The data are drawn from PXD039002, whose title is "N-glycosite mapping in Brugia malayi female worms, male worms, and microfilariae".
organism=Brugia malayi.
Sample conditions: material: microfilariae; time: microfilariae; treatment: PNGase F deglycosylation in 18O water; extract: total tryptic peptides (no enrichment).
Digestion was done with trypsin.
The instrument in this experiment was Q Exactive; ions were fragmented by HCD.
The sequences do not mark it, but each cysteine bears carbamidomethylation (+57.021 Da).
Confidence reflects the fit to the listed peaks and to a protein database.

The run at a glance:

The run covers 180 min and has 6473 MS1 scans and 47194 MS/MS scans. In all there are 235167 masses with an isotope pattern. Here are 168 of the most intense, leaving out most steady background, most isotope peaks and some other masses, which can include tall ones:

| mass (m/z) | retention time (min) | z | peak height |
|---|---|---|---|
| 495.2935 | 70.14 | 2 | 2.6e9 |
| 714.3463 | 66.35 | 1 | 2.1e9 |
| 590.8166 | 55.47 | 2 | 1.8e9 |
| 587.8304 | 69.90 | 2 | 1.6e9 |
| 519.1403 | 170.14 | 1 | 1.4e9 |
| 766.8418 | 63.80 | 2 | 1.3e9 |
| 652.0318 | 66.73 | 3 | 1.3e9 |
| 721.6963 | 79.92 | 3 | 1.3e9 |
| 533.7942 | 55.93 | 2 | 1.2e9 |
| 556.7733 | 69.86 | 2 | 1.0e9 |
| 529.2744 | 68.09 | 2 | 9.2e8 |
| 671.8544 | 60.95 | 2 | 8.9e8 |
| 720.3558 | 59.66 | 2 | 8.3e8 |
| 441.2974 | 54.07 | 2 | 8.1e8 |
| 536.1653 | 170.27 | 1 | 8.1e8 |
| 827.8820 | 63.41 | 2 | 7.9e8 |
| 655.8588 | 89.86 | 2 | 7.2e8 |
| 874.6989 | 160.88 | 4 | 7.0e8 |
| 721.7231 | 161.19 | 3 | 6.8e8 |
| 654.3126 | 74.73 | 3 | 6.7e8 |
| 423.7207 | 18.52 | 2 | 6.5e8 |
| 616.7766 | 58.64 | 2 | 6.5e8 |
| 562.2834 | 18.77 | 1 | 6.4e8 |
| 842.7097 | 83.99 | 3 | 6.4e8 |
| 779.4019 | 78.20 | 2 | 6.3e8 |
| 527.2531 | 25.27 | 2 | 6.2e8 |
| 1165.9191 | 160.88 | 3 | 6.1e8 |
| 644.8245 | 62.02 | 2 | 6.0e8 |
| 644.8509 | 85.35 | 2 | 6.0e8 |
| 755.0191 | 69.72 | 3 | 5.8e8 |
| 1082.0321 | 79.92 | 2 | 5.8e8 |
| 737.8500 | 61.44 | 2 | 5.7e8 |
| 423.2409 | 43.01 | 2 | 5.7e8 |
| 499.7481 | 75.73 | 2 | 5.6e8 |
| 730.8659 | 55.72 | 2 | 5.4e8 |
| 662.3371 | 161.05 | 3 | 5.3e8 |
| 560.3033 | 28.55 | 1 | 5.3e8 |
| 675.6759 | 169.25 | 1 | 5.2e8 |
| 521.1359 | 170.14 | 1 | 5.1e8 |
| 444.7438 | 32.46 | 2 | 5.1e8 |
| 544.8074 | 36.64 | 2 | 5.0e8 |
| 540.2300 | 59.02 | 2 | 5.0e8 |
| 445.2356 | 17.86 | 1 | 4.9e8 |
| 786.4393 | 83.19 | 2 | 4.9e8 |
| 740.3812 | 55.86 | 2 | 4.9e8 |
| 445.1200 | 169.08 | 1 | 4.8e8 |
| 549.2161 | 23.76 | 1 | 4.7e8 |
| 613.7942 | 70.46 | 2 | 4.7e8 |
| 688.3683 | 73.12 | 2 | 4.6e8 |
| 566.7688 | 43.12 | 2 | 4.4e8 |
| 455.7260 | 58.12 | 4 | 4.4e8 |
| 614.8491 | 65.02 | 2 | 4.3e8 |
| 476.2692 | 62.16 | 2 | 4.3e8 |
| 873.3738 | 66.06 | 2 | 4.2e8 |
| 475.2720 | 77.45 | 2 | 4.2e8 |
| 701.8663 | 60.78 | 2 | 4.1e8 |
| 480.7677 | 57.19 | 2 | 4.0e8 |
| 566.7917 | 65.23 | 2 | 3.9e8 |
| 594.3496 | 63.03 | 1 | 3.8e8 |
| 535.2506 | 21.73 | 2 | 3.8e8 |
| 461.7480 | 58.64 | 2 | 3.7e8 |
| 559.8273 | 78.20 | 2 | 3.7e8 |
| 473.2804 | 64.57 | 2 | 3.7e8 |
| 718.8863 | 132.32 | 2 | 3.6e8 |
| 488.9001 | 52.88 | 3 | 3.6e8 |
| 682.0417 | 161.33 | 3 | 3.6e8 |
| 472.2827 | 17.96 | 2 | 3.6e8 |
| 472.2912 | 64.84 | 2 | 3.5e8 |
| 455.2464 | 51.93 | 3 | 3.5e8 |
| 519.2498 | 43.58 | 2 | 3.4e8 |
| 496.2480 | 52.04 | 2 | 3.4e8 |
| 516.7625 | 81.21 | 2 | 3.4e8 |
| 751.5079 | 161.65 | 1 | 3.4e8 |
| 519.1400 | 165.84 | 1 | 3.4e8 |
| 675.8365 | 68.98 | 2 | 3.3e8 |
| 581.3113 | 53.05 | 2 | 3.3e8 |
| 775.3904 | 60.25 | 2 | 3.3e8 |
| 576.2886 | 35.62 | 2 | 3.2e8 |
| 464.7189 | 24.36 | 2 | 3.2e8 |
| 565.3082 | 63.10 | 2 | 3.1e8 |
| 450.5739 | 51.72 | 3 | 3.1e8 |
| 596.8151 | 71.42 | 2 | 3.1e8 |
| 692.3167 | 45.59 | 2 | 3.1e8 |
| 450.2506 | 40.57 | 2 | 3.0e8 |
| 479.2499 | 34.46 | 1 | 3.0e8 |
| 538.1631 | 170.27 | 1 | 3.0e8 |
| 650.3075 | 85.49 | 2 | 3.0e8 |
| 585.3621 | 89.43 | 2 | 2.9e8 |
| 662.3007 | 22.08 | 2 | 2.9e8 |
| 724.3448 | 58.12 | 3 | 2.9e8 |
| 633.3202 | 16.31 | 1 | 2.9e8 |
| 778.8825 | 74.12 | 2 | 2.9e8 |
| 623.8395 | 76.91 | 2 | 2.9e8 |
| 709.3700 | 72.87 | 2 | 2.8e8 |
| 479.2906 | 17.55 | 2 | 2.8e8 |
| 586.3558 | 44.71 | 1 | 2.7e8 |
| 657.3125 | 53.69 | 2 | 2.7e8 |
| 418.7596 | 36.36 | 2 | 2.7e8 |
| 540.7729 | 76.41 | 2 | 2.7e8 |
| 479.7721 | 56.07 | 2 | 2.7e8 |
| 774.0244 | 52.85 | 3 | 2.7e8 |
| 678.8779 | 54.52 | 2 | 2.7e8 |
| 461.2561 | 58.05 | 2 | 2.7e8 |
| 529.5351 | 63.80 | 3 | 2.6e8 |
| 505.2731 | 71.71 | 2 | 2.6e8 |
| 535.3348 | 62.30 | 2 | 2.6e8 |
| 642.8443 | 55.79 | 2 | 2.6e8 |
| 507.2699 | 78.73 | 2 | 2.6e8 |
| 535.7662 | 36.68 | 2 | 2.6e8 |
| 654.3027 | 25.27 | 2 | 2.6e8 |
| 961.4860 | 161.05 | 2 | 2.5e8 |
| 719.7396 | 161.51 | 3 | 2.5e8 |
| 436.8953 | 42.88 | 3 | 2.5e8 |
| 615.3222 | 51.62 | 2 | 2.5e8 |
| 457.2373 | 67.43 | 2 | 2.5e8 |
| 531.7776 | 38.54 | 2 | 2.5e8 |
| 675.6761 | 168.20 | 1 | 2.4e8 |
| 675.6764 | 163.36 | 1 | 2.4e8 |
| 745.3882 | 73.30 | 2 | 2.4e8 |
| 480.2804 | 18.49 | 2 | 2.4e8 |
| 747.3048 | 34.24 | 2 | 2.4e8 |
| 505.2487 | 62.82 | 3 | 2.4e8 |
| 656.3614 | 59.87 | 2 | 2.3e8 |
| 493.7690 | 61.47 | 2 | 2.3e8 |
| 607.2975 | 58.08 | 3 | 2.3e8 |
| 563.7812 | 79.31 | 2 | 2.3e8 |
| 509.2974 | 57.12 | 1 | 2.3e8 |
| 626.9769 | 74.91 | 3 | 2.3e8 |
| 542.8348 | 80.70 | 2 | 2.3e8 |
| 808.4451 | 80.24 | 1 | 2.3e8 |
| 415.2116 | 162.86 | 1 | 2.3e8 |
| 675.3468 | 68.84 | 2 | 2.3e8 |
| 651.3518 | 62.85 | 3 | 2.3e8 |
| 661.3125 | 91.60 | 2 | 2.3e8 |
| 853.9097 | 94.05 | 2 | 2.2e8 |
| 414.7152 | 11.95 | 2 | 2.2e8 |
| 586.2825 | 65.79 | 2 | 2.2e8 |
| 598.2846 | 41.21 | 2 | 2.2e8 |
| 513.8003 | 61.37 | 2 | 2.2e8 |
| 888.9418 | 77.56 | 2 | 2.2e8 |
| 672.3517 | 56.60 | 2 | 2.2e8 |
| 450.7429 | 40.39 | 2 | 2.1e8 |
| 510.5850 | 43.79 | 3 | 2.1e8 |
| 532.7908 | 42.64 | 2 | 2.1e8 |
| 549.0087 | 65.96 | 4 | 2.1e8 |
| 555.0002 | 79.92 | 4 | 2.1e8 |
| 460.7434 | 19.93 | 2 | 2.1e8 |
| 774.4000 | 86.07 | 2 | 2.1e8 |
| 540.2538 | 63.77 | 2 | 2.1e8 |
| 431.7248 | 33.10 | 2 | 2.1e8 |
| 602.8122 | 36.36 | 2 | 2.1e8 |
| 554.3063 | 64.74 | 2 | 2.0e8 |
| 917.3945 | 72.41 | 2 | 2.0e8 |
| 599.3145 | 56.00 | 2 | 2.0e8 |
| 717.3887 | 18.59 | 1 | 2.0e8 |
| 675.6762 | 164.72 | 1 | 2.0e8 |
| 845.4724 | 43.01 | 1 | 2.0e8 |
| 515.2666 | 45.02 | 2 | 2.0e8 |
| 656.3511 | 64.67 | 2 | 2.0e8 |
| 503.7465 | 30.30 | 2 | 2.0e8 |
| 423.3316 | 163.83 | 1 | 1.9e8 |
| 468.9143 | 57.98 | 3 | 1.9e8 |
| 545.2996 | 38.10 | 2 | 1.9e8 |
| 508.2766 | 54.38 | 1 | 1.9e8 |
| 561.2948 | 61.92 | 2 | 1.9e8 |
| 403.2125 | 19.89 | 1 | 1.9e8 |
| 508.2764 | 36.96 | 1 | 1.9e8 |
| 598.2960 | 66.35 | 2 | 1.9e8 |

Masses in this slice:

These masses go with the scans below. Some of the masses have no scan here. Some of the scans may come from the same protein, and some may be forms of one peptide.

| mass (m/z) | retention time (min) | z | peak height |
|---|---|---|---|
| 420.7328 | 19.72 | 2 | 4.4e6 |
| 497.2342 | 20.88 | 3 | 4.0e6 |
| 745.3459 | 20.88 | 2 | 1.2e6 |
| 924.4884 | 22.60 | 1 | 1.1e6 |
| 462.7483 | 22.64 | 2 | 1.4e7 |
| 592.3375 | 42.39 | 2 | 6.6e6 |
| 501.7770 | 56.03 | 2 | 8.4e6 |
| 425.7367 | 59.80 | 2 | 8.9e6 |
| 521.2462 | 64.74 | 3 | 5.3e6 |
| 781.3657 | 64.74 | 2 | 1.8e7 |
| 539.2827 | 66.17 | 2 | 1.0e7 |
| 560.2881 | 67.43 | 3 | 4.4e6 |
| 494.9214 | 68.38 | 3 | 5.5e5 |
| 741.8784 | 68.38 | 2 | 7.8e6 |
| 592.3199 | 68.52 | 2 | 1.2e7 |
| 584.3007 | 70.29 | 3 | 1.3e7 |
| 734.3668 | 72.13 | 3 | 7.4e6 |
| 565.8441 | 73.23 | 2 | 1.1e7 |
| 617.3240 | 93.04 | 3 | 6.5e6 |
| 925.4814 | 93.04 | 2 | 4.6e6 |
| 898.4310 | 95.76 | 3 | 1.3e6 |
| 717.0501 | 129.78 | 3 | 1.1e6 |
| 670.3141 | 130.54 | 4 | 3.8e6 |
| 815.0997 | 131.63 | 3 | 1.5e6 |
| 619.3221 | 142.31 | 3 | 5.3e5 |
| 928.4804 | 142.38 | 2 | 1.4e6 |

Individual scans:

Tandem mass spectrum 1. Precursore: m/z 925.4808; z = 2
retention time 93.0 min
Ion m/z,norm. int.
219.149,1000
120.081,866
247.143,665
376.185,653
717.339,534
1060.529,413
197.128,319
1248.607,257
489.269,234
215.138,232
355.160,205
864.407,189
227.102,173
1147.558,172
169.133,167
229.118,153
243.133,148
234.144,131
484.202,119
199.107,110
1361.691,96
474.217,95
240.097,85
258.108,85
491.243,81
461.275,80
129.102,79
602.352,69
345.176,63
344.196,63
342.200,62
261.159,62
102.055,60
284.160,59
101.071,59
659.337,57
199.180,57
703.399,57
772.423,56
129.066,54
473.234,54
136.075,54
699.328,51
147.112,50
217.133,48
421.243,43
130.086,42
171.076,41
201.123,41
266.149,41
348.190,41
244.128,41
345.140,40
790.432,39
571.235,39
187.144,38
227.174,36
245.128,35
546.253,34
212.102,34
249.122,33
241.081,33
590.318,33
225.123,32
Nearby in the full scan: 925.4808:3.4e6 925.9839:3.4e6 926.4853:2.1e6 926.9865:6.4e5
Proposed sequence: FVEIITSPVFPEQESK (99%)
Protein: Elongation of very long chain fatty acids protein (Bma-elo-1, A0A1I9GCL3)
Ion assignments: 101.07 -> imm. Q, 102.06 -> imm. E, 120.08 -> imm. F, 129.10 -> y1-H2O, 130.09 -> y1-NH3, 147.11 -> y1, 169.13 -> internal PV-CO, 187.14 -> internal IT-CO, 197.13 -> internal PV, 199.11 -> internal PE-CO, 199.18 -> internal II-CO, 201.12 -> internal VE-CO, 215.14 -> internal IT, 217.13 -> internal FP-CO, 219.15 -> a2, 225.12 -> internal EI-H2O, 227.10 -> internal PE, 227.17 -> internal II, 229.12 -> internal VE, 234.14 -> y2, 240.10 -> internal EQ-H2O, 243.13 -> internal EI, 245.13 -> internal FP, 247.14 -> b2, 258.11 -> internal EQ, 266.15 -> internal SPV-H2O, 284.16 -> internal SPV, 342.20 -> internal VEI, 344.20 -> internal PVF, 345.14 -> internal QES, 345.18 -> y3-H2O, 348.19 -> a3, 355.16 -> internal PEQ, 376.19 -> b3, 461.28 -> a4, 473.23 -> y4-H2O, 474.22 -> y4-NH3, 484.20 -> internal PEQE, 489.27 -> b4, 491.24 -> y4, 571.24 -> internal PEQES, 602.35 -> b5, 699.33 -> y6-H2O, 703.40 -> b6, 717.34 -> y6, 772.42 -> b7-H2O, 790.43 -> b7, 864.41 -> y7, 1060.53 -> y9, 1147.56 -> y10, 1248.61 -> y11, 1361.69 -> y12

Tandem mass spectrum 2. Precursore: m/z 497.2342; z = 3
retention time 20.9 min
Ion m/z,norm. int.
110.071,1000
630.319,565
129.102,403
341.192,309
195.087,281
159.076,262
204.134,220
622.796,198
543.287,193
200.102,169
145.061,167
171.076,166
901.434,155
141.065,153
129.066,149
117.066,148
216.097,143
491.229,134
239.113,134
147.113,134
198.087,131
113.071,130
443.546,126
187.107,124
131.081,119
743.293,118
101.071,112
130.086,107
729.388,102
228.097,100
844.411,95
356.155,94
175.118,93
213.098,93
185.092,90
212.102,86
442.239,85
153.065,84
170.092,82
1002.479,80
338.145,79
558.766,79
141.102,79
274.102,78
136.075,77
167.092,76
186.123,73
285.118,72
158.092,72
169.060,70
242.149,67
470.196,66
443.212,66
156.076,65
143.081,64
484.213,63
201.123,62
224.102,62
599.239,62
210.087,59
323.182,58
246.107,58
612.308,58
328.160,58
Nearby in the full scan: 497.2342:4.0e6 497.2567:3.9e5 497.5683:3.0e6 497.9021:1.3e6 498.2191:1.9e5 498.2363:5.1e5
Proposed sequence: SGTGANTGDVSTTHGK (99%)
Protein: Protein CASC3 (Bm9772, A0A4E9FJE8)
Ion assignments: 101.07 -> internal GA-CO, 110.07 -> imm. H, 117.07 -> a2, 129.07 -> internal GA, 129.10 -> y1-H2O, 130.09 -> y1-NH3, 131.08 -> internal GT-CO, 141.07 -> internal GT-H2O, 145.06 -> b2, 147.11 -> y1, 159.08 -> internal GT, 167.09 -> internal HG-CO, 186.12 -> y2-H2O, 187.11 -> y2-NH3, 195.09 -> internal HG, 198.09 -> internal NT-H2O, 204.13 -> y2, 216.10 -> internal NT, 228.10 -> b3-H2O, 239.11 -> internal TH, 246.11 -> b3, 274.10 -> internal TGD, 285.12 -> b4-H2O, 323.18 -> y3-H2O, 341.19 -> y3, 356.16 -> b5-H2O, 442.24 -> y4, 470.20 -> b6-H2O, 491.23 -> parent-H2O+++, 543.29 -> y5, 558.77 -> y11++, 612.31 -> y6-H2O, 622.80 -> y13++, 630.32 -> y6, 729.39 -> y7, 743.29 -> b9-H2O, 844.41 -> y8, 901.43 -> y9, 1002.48 -> y10

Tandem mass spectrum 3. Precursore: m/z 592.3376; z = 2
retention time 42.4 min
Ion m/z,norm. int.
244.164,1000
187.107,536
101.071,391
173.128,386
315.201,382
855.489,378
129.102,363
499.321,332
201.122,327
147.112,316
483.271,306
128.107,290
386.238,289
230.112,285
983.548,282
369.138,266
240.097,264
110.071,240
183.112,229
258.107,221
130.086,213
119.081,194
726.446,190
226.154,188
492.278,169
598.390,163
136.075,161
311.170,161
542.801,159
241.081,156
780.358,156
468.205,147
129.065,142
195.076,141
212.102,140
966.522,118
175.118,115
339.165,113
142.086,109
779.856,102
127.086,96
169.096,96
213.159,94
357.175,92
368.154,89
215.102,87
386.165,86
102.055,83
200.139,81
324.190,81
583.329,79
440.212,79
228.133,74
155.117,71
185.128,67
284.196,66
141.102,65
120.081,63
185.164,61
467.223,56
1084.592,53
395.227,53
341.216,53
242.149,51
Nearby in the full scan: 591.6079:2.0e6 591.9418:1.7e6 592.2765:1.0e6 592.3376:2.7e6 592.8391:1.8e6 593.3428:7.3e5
Proposed sequence: VTQEQVLAAPK (99%)
Protein: Elongation of very long chain fatty acids protein (Bma-elo-1, A0A1I9GCL3)
Ion assignments: 101.07 -> imm. Q, 102.06 -> imm. E, 129.10 -> y1-H2O, 130.09 -> y1-NH3, 141.10 -> internal AP-CO, 147.11 -> y1, 169.10 -> internal AP, 173.13 -> a2, 183.11 -> b2-H2O, 185.13 -> internal LA, 185.16 -> internal VL-CO, 200.14 -> internal QV-CO, 201.12 -> b2, 212.10 -> internal TQ-H2O, 213.16 -> internal VL, 226.15 -> y2-H2O, 228.13 -> internal QV, 230.11 -> internal TQ, 240.10 -> internal QE-H2O, 244.16 -> y2, 258.11 -> internal QE, 284.20 -> internal VLA, 311.17 -> b3-H2O, 315.20 -> y3, 339.17 -> internal EQV-H2O, 341.22 -> internal QVL, 357.18 -> internal EQV, 368.15 -> internal QEQ-H2O, 386.17 -> internal QEQ, 386.24 -> y4, 440.21 -> b4-H2O, 483.27 -> y9-H2O++, 492.28 -> y9++, 499.32 -> y5, 542.80 -> y10++, 583.33 -> parent-H2O++, 598.39 -> y6, 726.45 -> y7, 855.49 -> y8, 966.52 -> y9-NH3, 983.55 -> y9, 1084.59 -> y10

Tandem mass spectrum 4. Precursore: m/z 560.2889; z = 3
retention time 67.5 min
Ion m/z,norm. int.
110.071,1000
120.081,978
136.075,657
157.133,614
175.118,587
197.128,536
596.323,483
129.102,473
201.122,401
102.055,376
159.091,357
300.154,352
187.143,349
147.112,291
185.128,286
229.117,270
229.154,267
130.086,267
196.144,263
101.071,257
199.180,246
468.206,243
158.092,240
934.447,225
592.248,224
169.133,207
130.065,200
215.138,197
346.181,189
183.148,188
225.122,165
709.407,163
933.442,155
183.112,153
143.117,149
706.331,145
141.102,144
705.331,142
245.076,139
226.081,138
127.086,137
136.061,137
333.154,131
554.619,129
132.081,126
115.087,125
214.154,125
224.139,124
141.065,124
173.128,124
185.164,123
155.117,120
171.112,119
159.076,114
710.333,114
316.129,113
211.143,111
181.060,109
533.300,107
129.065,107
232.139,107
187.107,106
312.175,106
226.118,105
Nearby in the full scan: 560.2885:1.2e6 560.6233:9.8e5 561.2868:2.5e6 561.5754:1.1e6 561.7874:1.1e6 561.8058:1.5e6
Proposed sequence: QLEDLENQINGLHR (80%)
Protein: BMA-MYO-3 (Bma-myo-3, A0A1P6BIP7), if the peptide is right
Ion assignments: 101.07 -> a1, 102.06 -> imm. E, 110.07 -> imm. H, 158.09 -> y1-NH3, 175.12 -> y1, 214.15 -> a2, 224.14 -> b2-H2O, 225.12 -> b2-NH3, 312.18 -> y2, 468.21 -> b4-H2O, 554.62 -> parent-NH3+++, 596.32 -> y5, 709.41 -> y6, 710.33 -> b6-H2O

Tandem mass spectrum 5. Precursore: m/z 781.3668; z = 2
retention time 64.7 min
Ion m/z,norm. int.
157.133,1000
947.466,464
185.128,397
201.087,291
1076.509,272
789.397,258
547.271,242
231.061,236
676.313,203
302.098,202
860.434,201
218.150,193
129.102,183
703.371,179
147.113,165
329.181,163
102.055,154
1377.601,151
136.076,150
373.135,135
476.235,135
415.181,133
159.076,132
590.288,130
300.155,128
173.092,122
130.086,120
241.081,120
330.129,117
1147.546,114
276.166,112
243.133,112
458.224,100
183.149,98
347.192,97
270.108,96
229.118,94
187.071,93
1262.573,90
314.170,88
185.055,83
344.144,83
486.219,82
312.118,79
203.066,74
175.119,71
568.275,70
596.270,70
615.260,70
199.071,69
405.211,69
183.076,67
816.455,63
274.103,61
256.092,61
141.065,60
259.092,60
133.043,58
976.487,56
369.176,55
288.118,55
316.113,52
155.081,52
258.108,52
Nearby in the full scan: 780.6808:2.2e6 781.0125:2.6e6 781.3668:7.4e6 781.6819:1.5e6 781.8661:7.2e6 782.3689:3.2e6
Proposed sequence: ALDDAESALEAEEAK (99%)
Protein: BMA-MYO-3 (Bma-myo-3, A0A1P6BIP7)
Ion assignments: 102.06 -> imm. E, 129.10 -> y1-H2O, 130.09 -> y1-NH3, 141.07 -> internal SA-H2O, 147.11 -> y1, 157.13 -> a2, 159.08 -> internal SA, 173.09 -> internal AE-CO, 183.08 -> internal AE-H2O, 185.13 -> b2, 187.07 -> internal DA, 201.09 -> internal AE, 203.07 -> internal DD-CO, 218.15 -> y2, 229.12 -> internal LD, 231.06 -> internal DD, 241.08 -> internal EE-H2O, 243.13 -> internal LE, 259.09 -> internal EE, 270.11 -> internal AES-H2O, 288.12 -> internal AES, 300.16 -> b3, 302.10 -> internal DDA, 312.12 -> internal EAE-H2O, 314.17 -> internal ALE, 316.11 -> internal DAE, 329.18 -> y3-H2O, 330.13 -> internal EAE, 344.14 -> internal LDD, 347.19 -> y3, 415.18 -> b4, 458.22 -> y4-H2O, 476.24 -> y4, 486.22 -> b5, 547.27 -> y5, 615.26 -> b6, 676.31 -> y6, 789.40 -> y7, 860.43 -> y8, 947.47 -> y9, 1076.51 -> y10, 1147.55 -> y11, 1262.57 -> y12, 1377.60 -> y13

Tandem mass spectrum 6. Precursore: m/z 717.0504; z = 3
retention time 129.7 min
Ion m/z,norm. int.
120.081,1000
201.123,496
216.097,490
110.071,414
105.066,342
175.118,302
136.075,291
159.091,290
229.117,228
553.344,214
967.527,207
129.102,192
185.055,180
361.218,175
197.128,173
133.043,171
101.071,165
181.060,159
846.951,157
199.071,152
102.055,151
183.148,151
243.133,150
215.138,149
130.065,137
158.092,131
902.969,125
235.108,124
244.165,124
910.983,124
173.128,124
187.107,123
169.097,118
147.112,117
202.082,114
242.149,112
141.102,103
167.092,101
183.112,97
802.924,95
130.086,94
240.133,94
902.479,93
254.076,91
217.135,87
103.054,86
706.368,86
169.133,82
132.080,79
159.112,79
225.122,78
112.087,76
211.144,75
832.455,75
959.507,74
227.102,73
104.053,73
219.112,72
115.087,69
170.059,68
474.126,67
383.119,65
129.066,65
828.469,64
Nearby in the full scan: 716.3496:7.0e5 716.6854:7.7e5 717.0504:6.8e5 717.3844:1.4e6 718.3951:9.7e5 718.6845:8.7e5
Proposed sequence: none found

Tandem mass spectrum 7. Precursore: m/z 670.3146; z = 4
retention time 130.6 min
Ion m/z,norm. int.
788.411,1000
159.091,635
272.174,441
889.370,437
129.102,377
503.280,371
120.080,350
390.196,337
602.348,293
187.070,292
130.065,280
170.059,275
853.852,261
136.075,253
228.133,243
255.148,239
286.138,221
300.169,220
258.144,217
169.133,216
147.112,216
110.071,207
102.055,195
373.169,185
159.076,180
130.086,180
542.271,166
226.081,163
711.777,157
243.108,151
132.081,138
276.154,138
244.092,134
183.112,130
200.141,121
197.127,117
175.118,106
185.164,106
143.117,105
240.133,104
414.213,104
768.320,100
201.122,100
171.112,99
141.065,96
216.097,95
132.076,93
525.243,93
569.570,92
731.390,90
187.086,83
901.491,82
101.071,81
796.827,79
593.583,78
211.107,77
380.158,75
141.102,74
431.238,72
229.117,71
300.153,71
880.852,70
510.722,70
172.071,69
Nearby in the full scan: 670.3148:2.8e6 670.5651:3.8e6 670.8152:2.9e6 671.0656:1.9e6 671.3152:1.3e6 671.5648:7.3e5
Proposed sequence: no peptide assigned

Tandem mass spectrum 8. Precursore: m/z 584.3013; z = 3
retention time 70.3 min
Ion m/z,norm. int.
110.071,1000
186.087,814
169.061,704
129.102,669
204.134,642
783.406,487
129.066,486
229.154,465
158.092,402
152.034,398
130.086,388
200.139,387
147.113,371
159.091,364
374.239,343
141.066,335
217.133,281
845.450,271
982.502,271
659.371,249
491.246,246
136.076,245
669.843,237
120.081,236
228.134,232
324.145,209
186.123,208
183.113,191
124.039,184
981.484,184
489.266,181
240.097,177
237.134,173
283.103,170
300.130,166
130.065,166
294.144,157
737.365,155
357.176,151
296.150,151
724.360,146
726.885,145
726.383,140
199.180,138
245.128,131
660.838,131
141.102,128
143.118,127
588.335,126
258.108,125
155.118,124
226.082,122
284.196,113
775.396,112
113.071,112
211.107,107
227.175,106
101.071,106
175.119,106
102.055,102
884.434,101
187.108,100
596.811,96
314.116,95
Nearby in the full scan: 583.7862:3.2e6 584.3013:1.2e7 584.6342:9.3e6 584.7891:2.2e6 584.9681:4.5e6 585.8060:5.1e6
Proposed sequence: GQNLEQVHWAVDGLGK (99%)
Protein: BMA-MYO-3 (Bma-myo-3, A0A1P6BIP7)
Ion assignments: 101.07 -> imm. Q, 102.06 -> imm. E, 110.07 -> imm. H, 129.10 -> y1-H2O, 130.09 -> y1-NH3, 147.11 -> y1, 158.09 -> a2, 159.09 -> imm. W, 169.06 -> b2-NH3, 186.09 -> b2, 186.12 -> y2-H2O, 187.11 -> y2-NH3, 200.14 -> internal NL-CO, 204.13 -> y2, 228.13 -> internal NL, 237.13 -> internal VH, 240.10 -> internal EQ-H2O, 258.11 -> internal EQ, 283.10 -> b3-NH3, 296.15 -> internal HW-CO, 300.13 -> b3, 324.15 -> internal HW, 357.18 -> internal NLE, 374.24 -> y4, 489.27 -> y5, 588.34 -> y6, 596.81 -> y11-NH3++, 659.37 -> y7, 660.84 -> y12-H2O++, 669.84 -> y12++, 726.38 -> y13++, 726.89 -> y13++ isotope, 783.41 -> y14++, 845.45 -> y8, 982.50 -> y9

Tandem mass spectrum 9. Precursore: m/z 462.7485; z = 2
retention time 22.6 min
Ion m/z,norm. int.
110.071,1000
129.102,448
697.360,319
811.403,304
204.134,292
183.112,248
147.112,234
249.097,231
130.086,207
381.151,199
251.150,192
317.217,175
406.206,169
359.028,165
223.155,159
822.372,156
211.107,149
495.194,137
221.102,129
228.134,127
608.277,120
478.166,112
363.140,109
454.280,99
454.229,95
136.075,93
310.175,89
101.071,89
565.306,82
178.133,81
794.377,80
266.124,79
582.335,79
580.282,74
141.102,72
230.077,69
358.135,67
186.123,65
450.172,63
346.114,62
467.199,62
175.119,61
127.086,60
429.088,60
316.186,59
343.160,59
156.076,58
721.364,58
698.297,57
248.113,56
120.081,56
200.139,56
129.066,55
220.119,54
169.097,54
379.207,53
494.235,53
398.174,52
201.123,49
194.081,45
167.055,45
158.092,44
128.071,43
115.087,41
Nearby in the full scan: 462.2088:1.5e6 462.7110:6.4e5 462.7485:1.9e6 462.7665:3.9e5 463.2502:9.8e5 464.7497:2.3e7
Proposed sequence: LNDQHLGK (99%)
Protein: BMA-MYO-3 (Bma-myo-3, A0A1P6BIP7)
Ion assignments: 101.07 -> imm. Q, 110.07 -> imm. H, 129.10 -> y1-H2O, 130.09 -> y1-NH3, 147.11 -> y1, 186.12 -> y2-H2O, 200.14 -> a2, 204.13 -> y2, 211.11 -> b2-NH3, 223.16 -> internal HL-CO, 228.13 -> b2, 230.08 -> internal ND, 251.15 -> internal HL, 266.12 -> internal QH, 317.22 -> y3, 343.16 -> b3, 358.14 -> internal NDQ, 379.21 -> internal QHL, 381.15 -> internal DQH, 406.21 -> y7++, 454.28 -> y4, 494.24 -> internal DQHL, 495.19 -> internal NDQH, 565.31 -> y5-NH3, 580.28 -> a5, 582.34 -> y5, 608.28 -> b5, 697.36 -> y6, 721.36 -> b6, 794.38 -> y7-NH3, 811.40 -> y7

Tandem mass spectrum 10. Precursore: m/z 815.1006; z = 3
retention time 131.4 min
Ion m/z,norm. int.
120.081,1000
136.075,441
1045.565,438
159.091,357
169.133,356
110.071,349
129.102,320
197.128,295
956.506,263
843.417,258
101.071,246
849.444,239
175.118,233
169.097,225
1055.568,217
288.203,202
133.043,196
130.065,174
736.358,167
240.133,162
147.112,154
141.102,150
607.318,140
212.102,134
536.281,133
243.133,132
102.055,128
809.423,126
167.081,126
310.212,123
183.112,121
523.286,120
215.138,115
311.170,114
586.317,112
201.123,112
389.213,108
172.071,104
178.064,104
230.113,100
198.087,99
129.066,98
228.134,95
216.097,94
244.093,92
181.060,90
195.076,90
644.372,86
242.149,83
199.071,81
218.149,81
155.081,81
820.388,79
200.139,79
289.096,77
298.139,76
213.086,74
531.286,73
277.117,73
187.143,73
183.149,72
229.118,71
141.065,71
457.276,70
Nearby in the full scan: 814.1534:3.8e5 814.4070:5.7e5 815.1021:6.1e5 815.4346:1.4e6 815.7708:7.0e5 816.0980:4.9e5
Proposed sequence: KGGTLEEQIVQTNPVLEAFGNAK (99%)
Protein: BMA-MYO-3 (Bma-myo-3, A0A1P6BIP7)
Ion assignments: 101.07 -> imm. Q, 102.06 -> imm. E, 120.08 -> imm. F, 129.10 -> y1-H2O, 147.11 -> y1, 169.10 -> b2-NH3, 198.09 -> internal GGT-H2O, 200.14 -> y2-H2O, 201.12 -> y2-NH3, 216.10 -> internal GGT, 218.15 -> y2, 310.21 -> internal PVL, 311.17 -> internal NPV, 389.21 -> y4, 457.28 -> b5, 523.29 -> y10++, 536.28 -> y5, 586.32 -> b6, 607.32 -> y6, 736.36 -> y7, 809.42 -> parent-NH3+++, 843.42 -> b8, 849.44 -> y8, 956.51 -> b9, 1045.57 -> y10, 1055.57 -> b10

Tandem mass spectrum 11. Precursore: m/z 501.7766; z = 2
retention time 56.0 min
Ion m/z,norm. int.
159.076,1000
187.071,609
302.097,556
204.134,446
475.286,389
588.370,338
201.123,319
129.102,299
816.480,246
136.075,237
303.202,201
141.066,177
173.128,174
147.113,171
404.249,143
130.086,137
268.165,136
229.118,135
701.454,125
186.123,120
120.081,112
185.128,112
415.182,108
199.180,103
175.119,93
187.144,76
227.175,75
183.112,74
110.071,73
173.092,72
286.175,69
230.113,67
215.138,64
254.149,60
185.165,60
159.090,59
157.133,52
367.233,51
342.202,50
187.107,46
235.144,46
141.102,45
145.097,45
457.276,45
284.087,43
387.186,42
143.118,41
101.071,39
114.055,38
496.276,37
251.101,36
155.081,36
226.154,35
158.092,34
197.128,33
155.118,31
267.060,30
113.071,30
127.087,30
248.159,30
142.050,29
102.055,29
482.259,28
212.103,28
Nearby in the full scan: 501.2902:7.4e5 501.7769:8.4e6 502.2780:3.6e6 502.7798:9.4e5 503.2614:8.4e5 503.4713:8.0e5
Proposed sequence: DADLIATVGK (99%)
Protein: BMA-MYO-3 (Bma-myo-3, A0A1P6BIP7)
Ion assignments: 129.10 -> y1-H2O, 130.09 -> y1-NH3, 145.10 -> internal AT-CO, 147.11 -> y1, 155.08 -> internal AT-H2O, 157.13 -> internal IA-CO, 159.08 -> a2, 173.09 -> internal AT, 173.13 -> internal TV-CO, 183.11 -> internal TV-H2O, 185.13 -> internal IA, 186.12 -> y2-H2O, 187.07 -> b2, 187.11 -> y2-NH3, 199.18 -> internal LI-CO, 201.12 -> internal TV, 204.13 -> y2, 227.18 -> internal LI, 229.12 -> internal DL, 284.09 -> b3-H2O, 286.18 -> y3-NH3, 302.10 -> b3, 303.20 -> y3, 342.20 -> internal DLI, 387.19 -> a4, 404.25 -> y4, 415.18 -> b4, 457.28 -> y5-H2O, 475.29 -> y5, 588.37 -> y6, 701.45 -> y7, 816.48 -> y8

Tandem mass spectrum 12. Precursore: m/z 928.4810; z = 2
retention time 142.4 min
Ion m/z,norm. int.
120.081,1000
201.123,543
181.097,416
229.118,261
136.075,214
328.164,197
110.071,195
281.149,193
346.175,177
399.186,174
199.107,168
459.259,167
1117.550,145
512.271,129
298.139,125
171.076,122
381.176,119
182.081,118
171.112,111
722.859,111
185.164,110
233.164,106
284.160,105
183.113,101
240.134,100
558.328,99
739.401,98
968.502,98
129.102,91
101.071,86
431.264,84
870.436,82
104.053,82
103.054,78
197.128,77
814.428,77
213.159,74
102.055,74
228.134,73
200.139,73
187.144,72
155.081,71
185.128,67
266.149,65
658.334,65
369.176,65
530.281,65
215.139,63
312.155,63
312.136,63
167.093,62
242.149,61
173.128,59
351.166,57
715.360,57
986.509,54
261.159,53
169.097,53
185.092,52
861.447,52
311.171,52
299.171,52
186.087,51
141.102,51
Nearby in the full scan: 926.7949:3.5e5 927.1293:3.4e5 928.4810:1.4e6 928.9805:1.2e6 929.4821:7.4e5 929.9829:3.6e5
Proposed sequence: DLSTLQGVTAMPTFIVY (99%)
Protein: Bm6793 (bma-txl-1, A0A0H5SRG5)
Ion assignments: 101.07 -> imm. Q, 104.05 -> imm. M, 120.08 -> imm. F, 136.08 -> imm. Y, 171.11 -> internal PT-CO, 181.10 -> internal PT-H2O, 182.08 -> y1, 185.16 -> internal IV-CO, 186.09 -> internal QG, 187.14 -> internal TL-CO, 197.13 -> internal TL-H2O, 199.11 -> internal PT, 201.12 -> a2, 213.16 -> internal IV, 215.14 -> internal TL, 229.12 -> b2, 233.16 -> internal FI-CO, 242.15 -> internal LQ, 261.16 -> internal FI, 281.15 -> y2, 298.14 -> b3-H2O, 299.17 -> internal LQG, 328.16 -> internal PTF-H2O, 346.18 -> internal PTF, 399.19 -> b4-H2O, 459.26 -> internal PTFI, 512.27 -> b5-H2O, 530.28 -> b5, 558.33 -> internal PTFIV, 658.33 -> b6, 715.36 -> b7, 739.40 -> y6, 814.43 -> b8, 870.44 -> y7, 968.50 -> b10-H2O, 986.51 -> b10, 1117.55 -> b11

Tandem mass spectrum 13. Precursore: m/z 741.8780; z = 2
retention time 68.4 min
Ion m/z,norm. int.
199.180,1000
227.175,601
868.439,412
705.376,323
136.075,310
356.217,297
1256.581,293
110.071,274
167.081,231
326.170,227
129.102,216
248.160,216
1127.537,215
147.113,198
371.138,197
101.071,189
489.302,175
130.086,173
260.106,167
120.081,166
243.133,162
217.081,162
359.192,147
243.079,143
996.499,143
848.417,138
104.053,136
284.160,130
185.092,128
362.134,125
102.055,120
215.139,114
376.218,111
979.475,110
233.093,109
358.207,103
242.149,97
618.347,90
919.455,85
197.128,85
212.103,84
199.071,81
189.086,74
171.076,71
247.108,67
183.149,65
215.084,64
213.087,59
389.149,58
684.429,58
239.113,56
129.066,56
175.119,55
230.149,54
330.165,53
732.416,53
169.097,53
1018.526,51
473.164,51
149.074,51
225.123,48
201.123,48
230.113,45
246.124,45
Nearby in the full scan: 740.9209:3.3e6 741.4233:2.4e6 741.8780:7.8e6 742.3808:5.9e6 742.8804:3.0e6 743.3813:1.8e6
Proposed sequence: LLEMQYSELQTK (99%)
Protein: BMA-MYO-3 (Bma-myo-3, A0A1P6BIP7)
Ion assignments: 101.07 -> imm. Q, 102.06 -> imm. E, 104.05 -> imm. M, 129.10 -> y1-H2O, 130.09 -> y1-NH3, 136.08 -> imm. Y, 147.11 -> y1, 189.09 -> internal SE-CO, 199.07 -> internal SE-H2O, 199.18 -> a2, 212.10 -> internal QT-H2O, 215.14 -> internal LE-CO, 217.08 -> internal SE, 225.12 -> internal LE-H2O, 227.18 -> b2, 230.11 -> internal QT, 230.15 -> y2-H2O, 242.15 -> internal LQ, 243.13 -> internal LE, 248.16 -> y2, 260.11 -> internal MQ, 330.17 -> internal SEL, 356.22 -> b3, 358.21 -> y3-H2O, 359.19 -> y3-NH3, 371.14 -> internal EMQ-H2O, 376.22 -> y3, 389.15 -> internal EMQ, 489.30 -> y4, 618.35 -> y5, 705.38 -> y6, 868.44 -> y7, 979.48 -> y8-NH3, 996.50 -> y8, 1127.54 -> y9, 1256.58 -> y10

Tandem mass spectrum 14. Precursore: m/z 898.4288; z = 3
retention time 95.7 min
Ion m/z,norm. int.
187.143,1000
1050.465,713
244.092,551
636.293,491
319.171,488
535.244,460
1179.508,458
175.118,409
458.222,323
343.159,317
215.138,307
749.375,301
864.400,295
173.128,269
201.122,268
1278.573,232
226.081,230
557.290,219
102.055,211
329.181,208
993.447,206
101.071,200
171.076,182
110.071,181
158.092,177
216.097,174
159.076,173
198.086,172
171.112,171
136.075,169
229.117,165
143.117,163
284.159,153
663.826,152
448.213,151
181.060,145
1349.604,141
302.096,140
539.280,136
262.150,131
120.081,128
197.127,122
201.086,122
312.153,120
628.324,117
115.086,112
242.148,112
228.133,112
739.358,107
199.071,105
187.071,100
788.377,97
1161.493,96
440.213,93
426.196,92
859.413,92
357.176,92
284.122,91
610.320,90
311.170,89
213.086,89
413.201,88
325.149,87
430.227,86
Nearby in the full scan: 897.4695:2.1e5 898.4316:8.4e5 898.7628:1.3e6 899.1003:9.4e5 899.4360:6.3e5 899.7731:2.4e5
Proposed sequence: TINEVAETSLQSAAVEGEDLTSEGSR (99%)
Protein: Bm1007 (Bm1007, A0A4E9FGB6)
Ion assignments: 101.07 -> imm. Q, 102.06 -> imm. E, 143.12 -> internal VA-CO, 158.09 -> y1-NH3, 159.08 -> internal SA, 171.11 -> internal VA, 173.13 -> internal SL-CO, 175.12 -> y1, 187.07 -> internal EG, 187.14 -> a2, 197.13 -> b2-H2O, 201.09 -> internal AE, 201.12 -> internal SL, 215.14 -> b2, 216.10 -> y4-NH3++, 226.08 -> internal NE-H2O, 228.13 -> internal IN, 229.12 -> internal EV, 242.15 -> internal LQ, 244.09 -> internal NE, 262.15 -> y2, 302.10 -> internal GED, 311.17 -> b3-H2O, 312.15 -> b3-NH3, 319.17 -> y3, 325.15 -> internal NEV-H2O, 329.18 -> b3, 343.16 -> internal NEV, 357.18 -> internal INE, 430.23 -> a4, 440.21 -> b4-H2O, 448.21 -> y4, 458.22 -> b4, 535.24 -> y5, 539.28 -> b5-H2O, 557.29 -> b5, 610.32 -> b6-H2O, 628.32 -> b6, 636.29 -> y6, 739.36 -> b7-H2O, 749.38 -> y7, 864.40 -> y8, 993.45 -> y9, 1050.47 -> y10, 1161.49 -> y11-H2O, 1179.51 -> y11, 1278.57 -> y12, 1349.60 -> y13

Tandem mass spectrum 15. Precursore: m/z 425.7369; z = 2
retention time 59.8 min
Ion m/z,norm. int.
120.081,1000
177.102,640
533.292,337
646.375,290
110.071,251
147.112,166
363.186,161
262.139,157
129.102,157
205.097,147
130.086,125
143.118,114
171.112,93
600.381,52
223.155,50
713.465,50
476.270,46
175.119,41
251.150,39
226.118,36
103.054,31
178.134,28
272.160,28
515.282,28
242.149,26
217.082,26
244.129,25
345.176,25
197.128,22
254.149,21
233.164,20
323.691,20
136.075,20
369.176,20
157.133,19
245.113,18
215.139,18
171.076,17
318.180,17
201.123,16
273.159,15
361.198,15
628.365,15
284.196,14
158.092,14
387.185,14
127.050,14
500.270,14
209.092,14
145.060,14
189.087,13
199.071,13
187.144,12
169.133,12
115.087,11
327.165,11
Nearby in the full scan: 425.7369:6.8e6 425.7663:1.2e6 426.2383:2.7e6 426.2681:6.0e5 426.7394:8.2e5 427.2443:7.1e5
Proposed sequence: GFLGLTDK (99%)
Protein: BMA-MYO-3 (Bma-myo-3, A0A1P6BIP7)
Ion assignments: 120.08 -> imm. F, 129.10 -> y1-H2O, 130.09 -> y1-NH3, 143.12 -> internal LG-CO, 147.11 -> y1, 171.11 -> internal LG, 177.10 -> a2, 187.14 -> internal LT-CO, 189.09 -> internal TD-CO, 197.13 -> internal LT-H2O, 199.07 -> internal TD-H2O, 205.10 -> b2, 215.14 -> internal LT, 217.08 -> internal TD, 244.13 -> y2-H2O, 245.11 -> y2-NH3, 254.15 -> internal GLT-H2O, 262.14 -> y2, 272.16 -> internal GLT, 284.20 -> internal LGL, 318.18 -> b3, 323.69 -> y6++, 345.18 -> y3-H2O, 363.19 -> y3, 387.19 -> internal GLTD, 476.27 -> y4, 515.28 -> y5-H2O, 533.29 -> y5, 628.37 -> y6-H2O, 646.38 -> y6

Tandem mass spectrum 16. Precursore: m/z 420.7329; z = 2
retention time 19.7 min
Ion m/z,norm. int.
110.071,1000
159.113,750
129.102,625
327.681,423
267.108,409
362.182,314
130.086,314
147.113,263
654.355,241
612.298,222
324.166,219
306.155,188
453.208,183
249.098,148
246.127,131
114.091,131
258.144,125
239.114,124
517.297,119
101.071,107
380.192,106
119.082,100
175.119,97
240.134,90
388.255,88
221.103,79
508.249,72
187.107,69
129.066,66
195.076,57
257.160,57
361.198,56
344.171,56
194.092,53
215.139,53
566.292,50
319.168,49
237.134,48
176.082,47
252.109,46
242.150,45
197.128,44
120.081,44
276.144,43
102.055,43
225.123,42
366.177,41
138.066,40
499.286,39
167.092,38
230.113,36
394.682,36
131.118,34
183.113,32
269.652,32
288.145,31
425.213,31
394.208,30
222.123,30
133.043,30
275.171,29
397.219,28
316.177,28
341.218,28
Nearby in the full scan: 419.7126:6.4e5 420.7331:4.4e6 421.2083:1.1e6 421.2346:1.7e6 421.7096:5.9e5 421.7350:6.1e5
Proposed sequence: SVHELQK (99%)
Protein: BMA-MYO-3 (Bma-myo-3, A0A1P6BIP7)
Ion assignments: 101.07 -> imm. Q, 102.06 -> imm. E, 110.07 -> imm. H, 129.10 -> y1-H2O, 130.09 -> y1-NH3, 147.11 -> y1, 159.11 -> a2, 187.11 -> b2, 237.13 -> internal VH, 239.11 -> internal HE-CO, 242.15 -> internal LQ, 249.10 -> internal HE-H2O, 257.16 -> y2-H2O, 258.14 -> y2-NH3, 267.11 -> internal HE, 275.17 -> y2, 306.16 -> b3-H2O, 319.17 -> y5-NH3++, 324.17 -> b3, 327.68 -> y5++, 362.18 -> internal HEL-H2O, 366.18 -> internal VHE, 380.19 -> internal HEL, 388.26 -> y3, 425.21 -> a4, 453.21 -> b4, 499.29 -> y4-H2O, 508.25 -> internal HELQ, 517.30 -> y4, 566.29 -> b5, 654.36 -> y5

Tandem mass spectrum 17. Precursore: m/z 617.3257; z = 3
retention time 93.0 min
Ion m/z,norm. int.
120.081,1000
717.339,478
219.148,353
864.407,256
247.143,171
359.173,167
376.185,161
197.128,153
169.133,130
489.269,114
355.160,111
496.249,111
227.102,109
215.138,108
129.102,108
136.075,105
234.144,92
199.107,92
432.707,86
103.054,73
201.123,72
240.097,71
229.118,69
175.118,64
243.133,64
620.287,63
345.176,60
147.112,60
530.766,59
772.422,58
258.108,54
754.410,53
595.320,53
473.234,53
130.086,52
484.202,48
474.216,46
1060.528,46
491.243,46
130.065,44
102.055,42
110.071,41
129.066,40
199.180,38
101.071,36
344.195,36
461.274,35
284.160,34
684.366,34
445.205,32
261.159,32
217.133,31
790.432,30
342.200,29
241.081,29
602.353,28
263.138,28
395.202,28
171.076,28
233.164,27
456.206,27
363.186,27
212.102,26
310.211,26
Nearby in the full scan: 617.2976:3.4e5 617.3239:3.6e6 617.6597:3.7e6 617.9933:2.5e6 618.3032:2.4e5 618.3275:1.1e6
Same neutral mass as scan 1, at another charge and at about the same time. Shared peaks include scan 1's b5, b7, y1, y2, y4, y6, y7 and y9.
Proposed sequence: FVEIITSPVFPEQESK (99%)
Protein: Elongation of very long chain fatty acids protein (Bma-elo-1, A0A1I9GCL3)
Ion assignments: 101.07 -> imm. Q, 102.06 -> imm. E, 120.08 -> imm. F, 129.10 -> y1-H2O, 130.09 -> y1-NH3, 147.11 -> y1, 169.13 -> internal PV-CO, 197.13 -> internal PV, 199.11 -> internal PE-CO, 201.12 -> internal VE-CO, 215.14 -> internal IT, 219.15 -> a2, 227.10 -> internal PE, 229.12 -> internal VE, 234.14 -> y2, 240.10 -> internal EQ-H2O, 243.13 -> internal EI, 247.14 -> b2, 258.11 -> internal EQ, 284.16 -> internal SPV, 342.20 -> internal VEI, 344.20 -> internal PVF, 345.18 -> y3-H2O, 355.16 -> internal PEQ, 359.17 -> y6++, 363.19 -> y3, 376.19 -> b3, 432.71 -> y7++, 461.27 -> a4, 473.23 -> y4-H2O, 474.22 -> y4-NH3, 484.20 -> internal PEQE, 489.27 -> b4, 491.24 -> y4, 530.77 -> y9++, 602.35 -> b5, 620.29 -> y5, 717.34 -> y6, 772.42 -> b7-H2O, 790.43 -> b7, 864.41 -> y7, 1060.53 -> y9

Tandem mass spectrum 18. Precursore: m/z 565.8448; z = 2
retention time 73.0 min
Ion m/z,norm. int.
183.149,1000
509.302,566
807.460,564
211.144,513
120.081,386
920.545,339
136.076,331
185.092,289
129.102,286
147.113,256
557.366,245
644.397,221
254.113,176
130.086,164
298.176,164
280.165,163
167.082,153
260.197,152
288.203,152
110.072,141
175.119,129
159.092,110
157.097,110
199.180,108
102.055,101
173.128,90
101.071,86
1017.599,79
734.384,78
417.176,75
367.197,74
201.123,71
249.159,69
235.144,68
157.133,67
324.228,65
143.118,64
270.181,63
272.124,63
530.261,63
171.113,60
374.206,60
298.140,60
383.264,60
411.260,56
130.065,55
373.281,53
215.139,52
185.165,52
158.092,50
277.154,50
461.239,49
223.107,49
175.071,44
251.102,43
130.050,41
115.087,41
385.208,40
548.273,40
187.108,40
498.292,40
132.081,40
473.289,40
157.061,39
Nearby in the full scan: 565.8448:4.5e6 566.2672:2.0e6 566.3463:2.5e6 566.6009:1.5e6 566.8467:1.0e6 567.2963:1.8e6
Proposed sequence: LPIYSPSIIK (99%)
Protein: BMA-MYO-3 (Bma-myo-3, A0A1P6BIP7)
Ion assignments: 129.10 -> y1-H2O, 130.09 -> y1-NH3, 136.08 -> imm. Y, 147.11 -> y1, 157.10 -> internal SP-CO, 167.08 -> internal SP-H2O, 173.13 -> internal SI-CO, 183.15 -> a2, 185.09 -> internal SP, 201.12 -> internal SI, 211.14 -> b2, 223.11 -> internal YS-CO, 249.16 -> internal IY-CO, 251.10 -> internal YS, 254.11 -> internal SPS-H2O, 260.20 -> y2, 270.18 -> y5-H2O++, 272.12 -> internal SPS, 277.15 -> internal IY, 280.17 -> internal PSI-H2O, 298.18 -> internal PSI, 324.23 -> b3, 373.28 -> y3, 374.21 -> internal PIY, 385.21 -> internal SPSI, 411.26 -> internal PSII, 461.24 -> internal PIYS, 509.30 -> y9++, 557.37 -> y5, 644.40 -> y6, 807.46 -> y7, 920.55 -> y8, 1017.60 -> y9

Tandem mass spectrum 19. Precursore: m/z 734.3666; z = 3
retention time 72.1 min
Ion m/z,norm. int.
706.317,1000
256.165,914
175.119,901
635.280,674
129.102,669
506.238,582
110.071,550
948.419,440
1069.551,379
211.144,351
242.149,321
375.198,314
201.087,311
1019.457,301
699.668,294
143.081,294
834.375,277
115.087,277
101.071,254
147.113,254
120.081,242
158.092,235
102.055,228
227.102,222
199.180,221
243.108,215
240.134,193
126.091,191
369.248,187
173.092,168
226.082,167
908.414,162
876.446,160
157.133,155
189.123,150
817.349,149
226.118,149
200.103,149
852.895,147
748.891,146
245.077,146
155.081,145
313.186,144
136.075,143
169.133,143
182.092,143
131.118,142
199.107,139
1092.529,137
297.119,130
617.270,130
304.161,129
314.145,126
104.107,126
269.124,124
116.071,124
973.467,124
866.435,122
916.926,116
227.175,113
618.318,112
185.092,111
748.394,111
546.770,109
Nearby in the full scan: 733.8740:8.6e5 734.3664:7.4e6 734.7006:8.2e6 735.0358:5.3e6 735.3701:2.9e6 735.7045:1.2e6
Proposed sequence: AAILQAEKDELANQAEMAER (99%)
Protein: BMA-MYO-3 (Bma-myo-3, A0A1P6BIP7)
Ion assignments: 101.07 -> imm. Q, 102.06 -> imm. E, 115.09 -> a2, 143.08 -> b2, 158.09 -> y1-NH3, 173.09 -> internal AE-CO, 175.12 -> y1, 199.18 -> internal IL-CO, 200.10 -> internal QA, 201.09 -> internal AE, 227.18 -> internal IL, 242.15 -> internal LQ, 243.11 -> internal NQ, 245.08 -> internal DE, 256.17 -> b3, 304.16 -> y2, 313.19 -> internal LQA, 314.15 -> internal ANQ, 369.25 -> b4, 375.20 -> y3, 506.24 -> y4, 617.27 -> y5-H2O, 635.28 -> y5, 706.32 -> y6, 748.39 -> b14++, 748.89 -> b14++ isotope, 817.35 -> y7-NH3, 834.38 -> y7, 852.90 -> y15++, 908.41 -> y16-NH3++, 916.93 -> y16++, 948.42 -> y8, 973.47 -> y17++, 1019.46 -> y9, 1069.55 -> b10

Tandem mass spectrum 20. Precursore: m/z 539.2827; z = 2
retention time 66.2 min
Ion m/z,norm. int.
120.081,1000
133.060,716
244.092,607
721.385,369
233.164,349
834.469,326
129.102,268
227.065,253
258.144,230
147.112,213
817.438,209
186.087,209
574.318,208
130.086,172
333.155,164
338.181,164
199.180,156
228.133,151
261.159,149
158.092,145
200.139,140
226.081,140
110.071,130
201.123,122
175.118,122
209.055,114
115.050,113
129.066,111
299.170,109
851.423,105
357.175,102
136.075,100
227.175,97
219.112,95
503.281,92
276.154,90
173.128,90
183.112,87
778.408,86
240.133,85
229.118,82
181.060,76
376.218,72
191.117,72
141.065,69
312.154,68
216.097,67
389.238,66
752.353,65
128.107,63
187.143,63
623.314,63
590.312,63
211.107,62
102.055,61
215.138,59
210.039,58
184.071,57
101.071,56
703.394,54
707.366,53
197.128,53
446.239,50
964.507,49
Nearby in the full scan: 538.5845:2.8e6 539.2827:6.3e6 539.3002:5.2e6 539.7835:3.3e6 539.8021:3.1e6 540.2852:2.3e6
Proposed sequence: DQLFANLEK (99%)
Protein: BMA-MYO-3 (Bma-myo-3, A0A1P6BIP7)
Ion assignments: 101.07 -> imm. Q, 102.06 -> imm. E, 120.08 -> imm. F, 129.10 -> y1-H2O, 130.09 -> y1-NH3, 147.11 -> y1, 158.09 -> internal AN-CO, 186.09 -> internal AN, 191.12 -> internal FA-CO, 200.14 -> internal NL-CO, 216.10 -> a2, 219.11 -> internal FA, 226.08 -> b2-H2O, 227.07 -> b2-NH3, 228.13 -> internal NL, 233.16 -> internal LF-CO, 244.09 -> b2, 258.14 -> y2-H2O, 261.16 -> internal LF, 276.15 -> y2, 299.17 -> internal ANL, 333.16 -> internal FAN, 357.18 -> b3, 389.24 -> y3, 446.24 -> internal LFAN, 503.28 -> y4, 574.32 -> y5, 721.39 -> y6, 817.44 -> y7-NH3, 834.47 -> y7

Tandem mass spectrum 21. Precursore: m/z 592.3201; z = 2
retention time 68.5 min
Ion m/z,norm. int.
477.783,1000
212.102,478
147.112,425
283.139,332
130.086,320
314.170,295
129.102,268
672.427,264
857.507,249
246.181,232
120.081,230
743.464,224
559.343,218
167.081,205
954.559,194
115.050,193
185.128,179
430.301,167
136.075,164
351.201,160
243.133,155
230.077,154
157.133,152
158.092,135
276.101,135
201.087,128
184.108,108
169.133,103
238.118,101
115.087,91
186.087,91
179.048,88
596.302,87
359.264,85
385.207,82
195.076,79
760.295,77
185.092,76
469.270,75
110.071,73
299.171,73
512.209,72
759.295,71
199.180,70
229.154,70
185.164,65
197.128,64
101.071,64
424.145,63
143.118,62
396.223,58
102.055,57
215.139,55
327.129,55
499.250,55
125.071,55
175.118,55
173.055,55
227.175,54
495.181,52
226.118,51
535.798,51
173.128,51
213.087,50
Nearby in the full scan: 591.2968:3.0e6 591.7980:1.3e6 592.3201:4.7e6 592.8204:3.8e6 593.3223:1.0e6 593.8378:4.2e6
Proposed sequence: GGDPNALEALVK (99%)
Protein: Bm6793 (bma-txl-1, A0A0H5SRG5)
Ion assignments: 102.06 -> imm. E, 115.05 -> b2, 129.10 -> y1-H2O, 130.09 -> y1-NH3, 147.11 -> y1, 157.13 -> internal AL-CO, 158.09 -> internal NA-CO, 173.06 -> internal GD, 184.11 -> internal PN-CO, 185.09 -> internal DP-CO, 185.13 -> internal AL, 186.09 -> internal NA, 201.09 -> internal EA, 212.10 -> internal PN, 213.09 -> internal DP, 215.14 -> internal LE-CO, 229.15 -> y2-NH3, 230.08 -> b3, 243.13 -> internal LE, 246.18 -> y2, 283.14 -> internal PNA, 299.17 -> internal NAL, 314.17 -> internal ALE, 327.13 -> b4, 359.26 -> y3, 385.21 -> internal ALEA, 396.22 -> internal PNAL, 424.15 -> b5-NH3, 430.30 -> y4, 469.27 -> y9-NH3++, 477.78 -> y9++, 495.18 -> b6-NH3, 512.21 -> b6, 559.34 -> y5, 596.30 -> internal PNALEA, 672.43 -> y6, 743.46 -> y7, 857.51 -> y8, 954.56 -> y9

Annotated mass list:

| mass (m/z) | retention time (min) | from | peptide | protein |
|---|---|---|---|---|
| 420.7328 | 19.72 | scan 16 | SVHELQK | Bma-myo-3 |
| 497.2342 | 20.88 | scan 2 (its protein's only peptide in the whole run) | SGTGANTGDVSTTHGK | Protein CASC3 (A0A4E9FJE8) (rests on one peptide) |
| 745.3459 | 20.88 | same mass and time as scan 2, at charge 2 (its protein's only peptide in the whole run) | SGTGANTGDVSTTHGK | Protein CASC3 (A0A4E9FJE8) (rests on one peptide) |
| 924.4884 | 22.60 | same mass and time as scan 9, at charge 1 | LNDQHLGK | Bma-myo-3 |
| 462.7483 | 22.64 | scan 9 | LNDQHLGK | Bma-myo-3 |
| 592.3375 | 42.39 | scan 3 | VTQEQVLAAPK | Bma-elo-1 |
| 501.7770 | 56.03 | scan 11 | DADLIATVGK | Bma-myo-3 |
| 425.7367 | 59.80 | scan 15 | GFLGLTDK | Bma-myo-3 |
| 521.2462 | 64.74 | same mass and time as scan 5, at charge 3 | ALDDAESALEAEEAK | Bma-myo-3 |
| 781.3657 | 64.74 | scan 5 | ALDDAESALEAEEAK | Bma-myo-3 |
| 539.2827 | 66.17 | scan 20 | DQLFANLEK | Bma-myo-3 |
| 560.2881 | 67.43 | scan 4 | QLEDLENQINGLHR (uncertain) | Bma-myo-3, if the peptide is right |
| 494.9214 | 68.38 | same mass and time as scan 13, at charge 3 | LLEMQYSELQTK | Bma-myo-3 |
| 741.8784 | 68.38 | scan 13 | LLEMQYSELQTK | Bma-myo-3 |
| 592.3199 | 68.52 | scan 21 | GGDPNALEALVK | bma-txl-1 |
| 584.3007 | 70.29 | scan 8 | GQNLEQVHWAVDGLGK | Bma-myo-3 |
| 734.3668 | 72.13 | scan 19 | AAILQAEKDELANQAEMAER | Bma-myo-3 |
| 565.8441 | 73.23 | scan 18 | LPIYSPSIIK | Bma-myo-3 |
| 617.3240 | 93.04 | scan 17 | FVEIITSPVFPEQESK | Bma-elo-1 |
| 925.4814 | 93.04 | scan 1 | FVEIITSPVFPEQESK | Bma-elo-1 |
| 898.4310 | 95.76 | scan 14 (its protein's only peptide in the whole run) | TINEVAETSLQSAAVEGEDLTSEGSR | Bm1007 (A0A4E9FGB6) (rests on one peptide) |
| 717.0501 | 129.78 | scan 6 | unknown | - |
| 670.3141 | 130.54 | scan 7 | unknown | - |
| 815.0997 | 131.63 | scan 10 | KGGTLEEQIVQTNPVLEAFGNAK | Bma-myo-3 |
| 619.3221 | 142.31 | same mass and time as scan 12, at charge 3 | DLSTLQGVTAMPTFIVY | bma-txl-1 |
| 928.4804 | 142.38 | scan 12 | DLSTLQGVTAMPTFIVY | bma-txl-1 |

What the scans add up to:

- Scans 1, 3 and 17: 2 peptides of Elongation of very long chain fatty acids protein (Bma-elo-1, A0A1I9GCL3). These scans cover residues 64-74 and 80-95 of its 345 residues.
- Scans 5, 8, 9, 10, 11, 13, 15, 16, 18, 19 and 20: 11 peptides of BMA-MYO-3 (Bma-myo-3, A0A1P6BIP7). These scans cover residues 137-146, 216-238, 418-433, 557-564, 808-815, 899-907, 1098-1107, 1265-1276, 1536-1542, 1557-1571 and 1692-1711 of its 1965 residues. Scan 4 may belong here too.
- Scans 12 and 21: 2 peptides of Bm6793 (bma-txl-1, A0A0H5SRG5). These scans cover residues 65-81 and 92-103 of its 283 residues.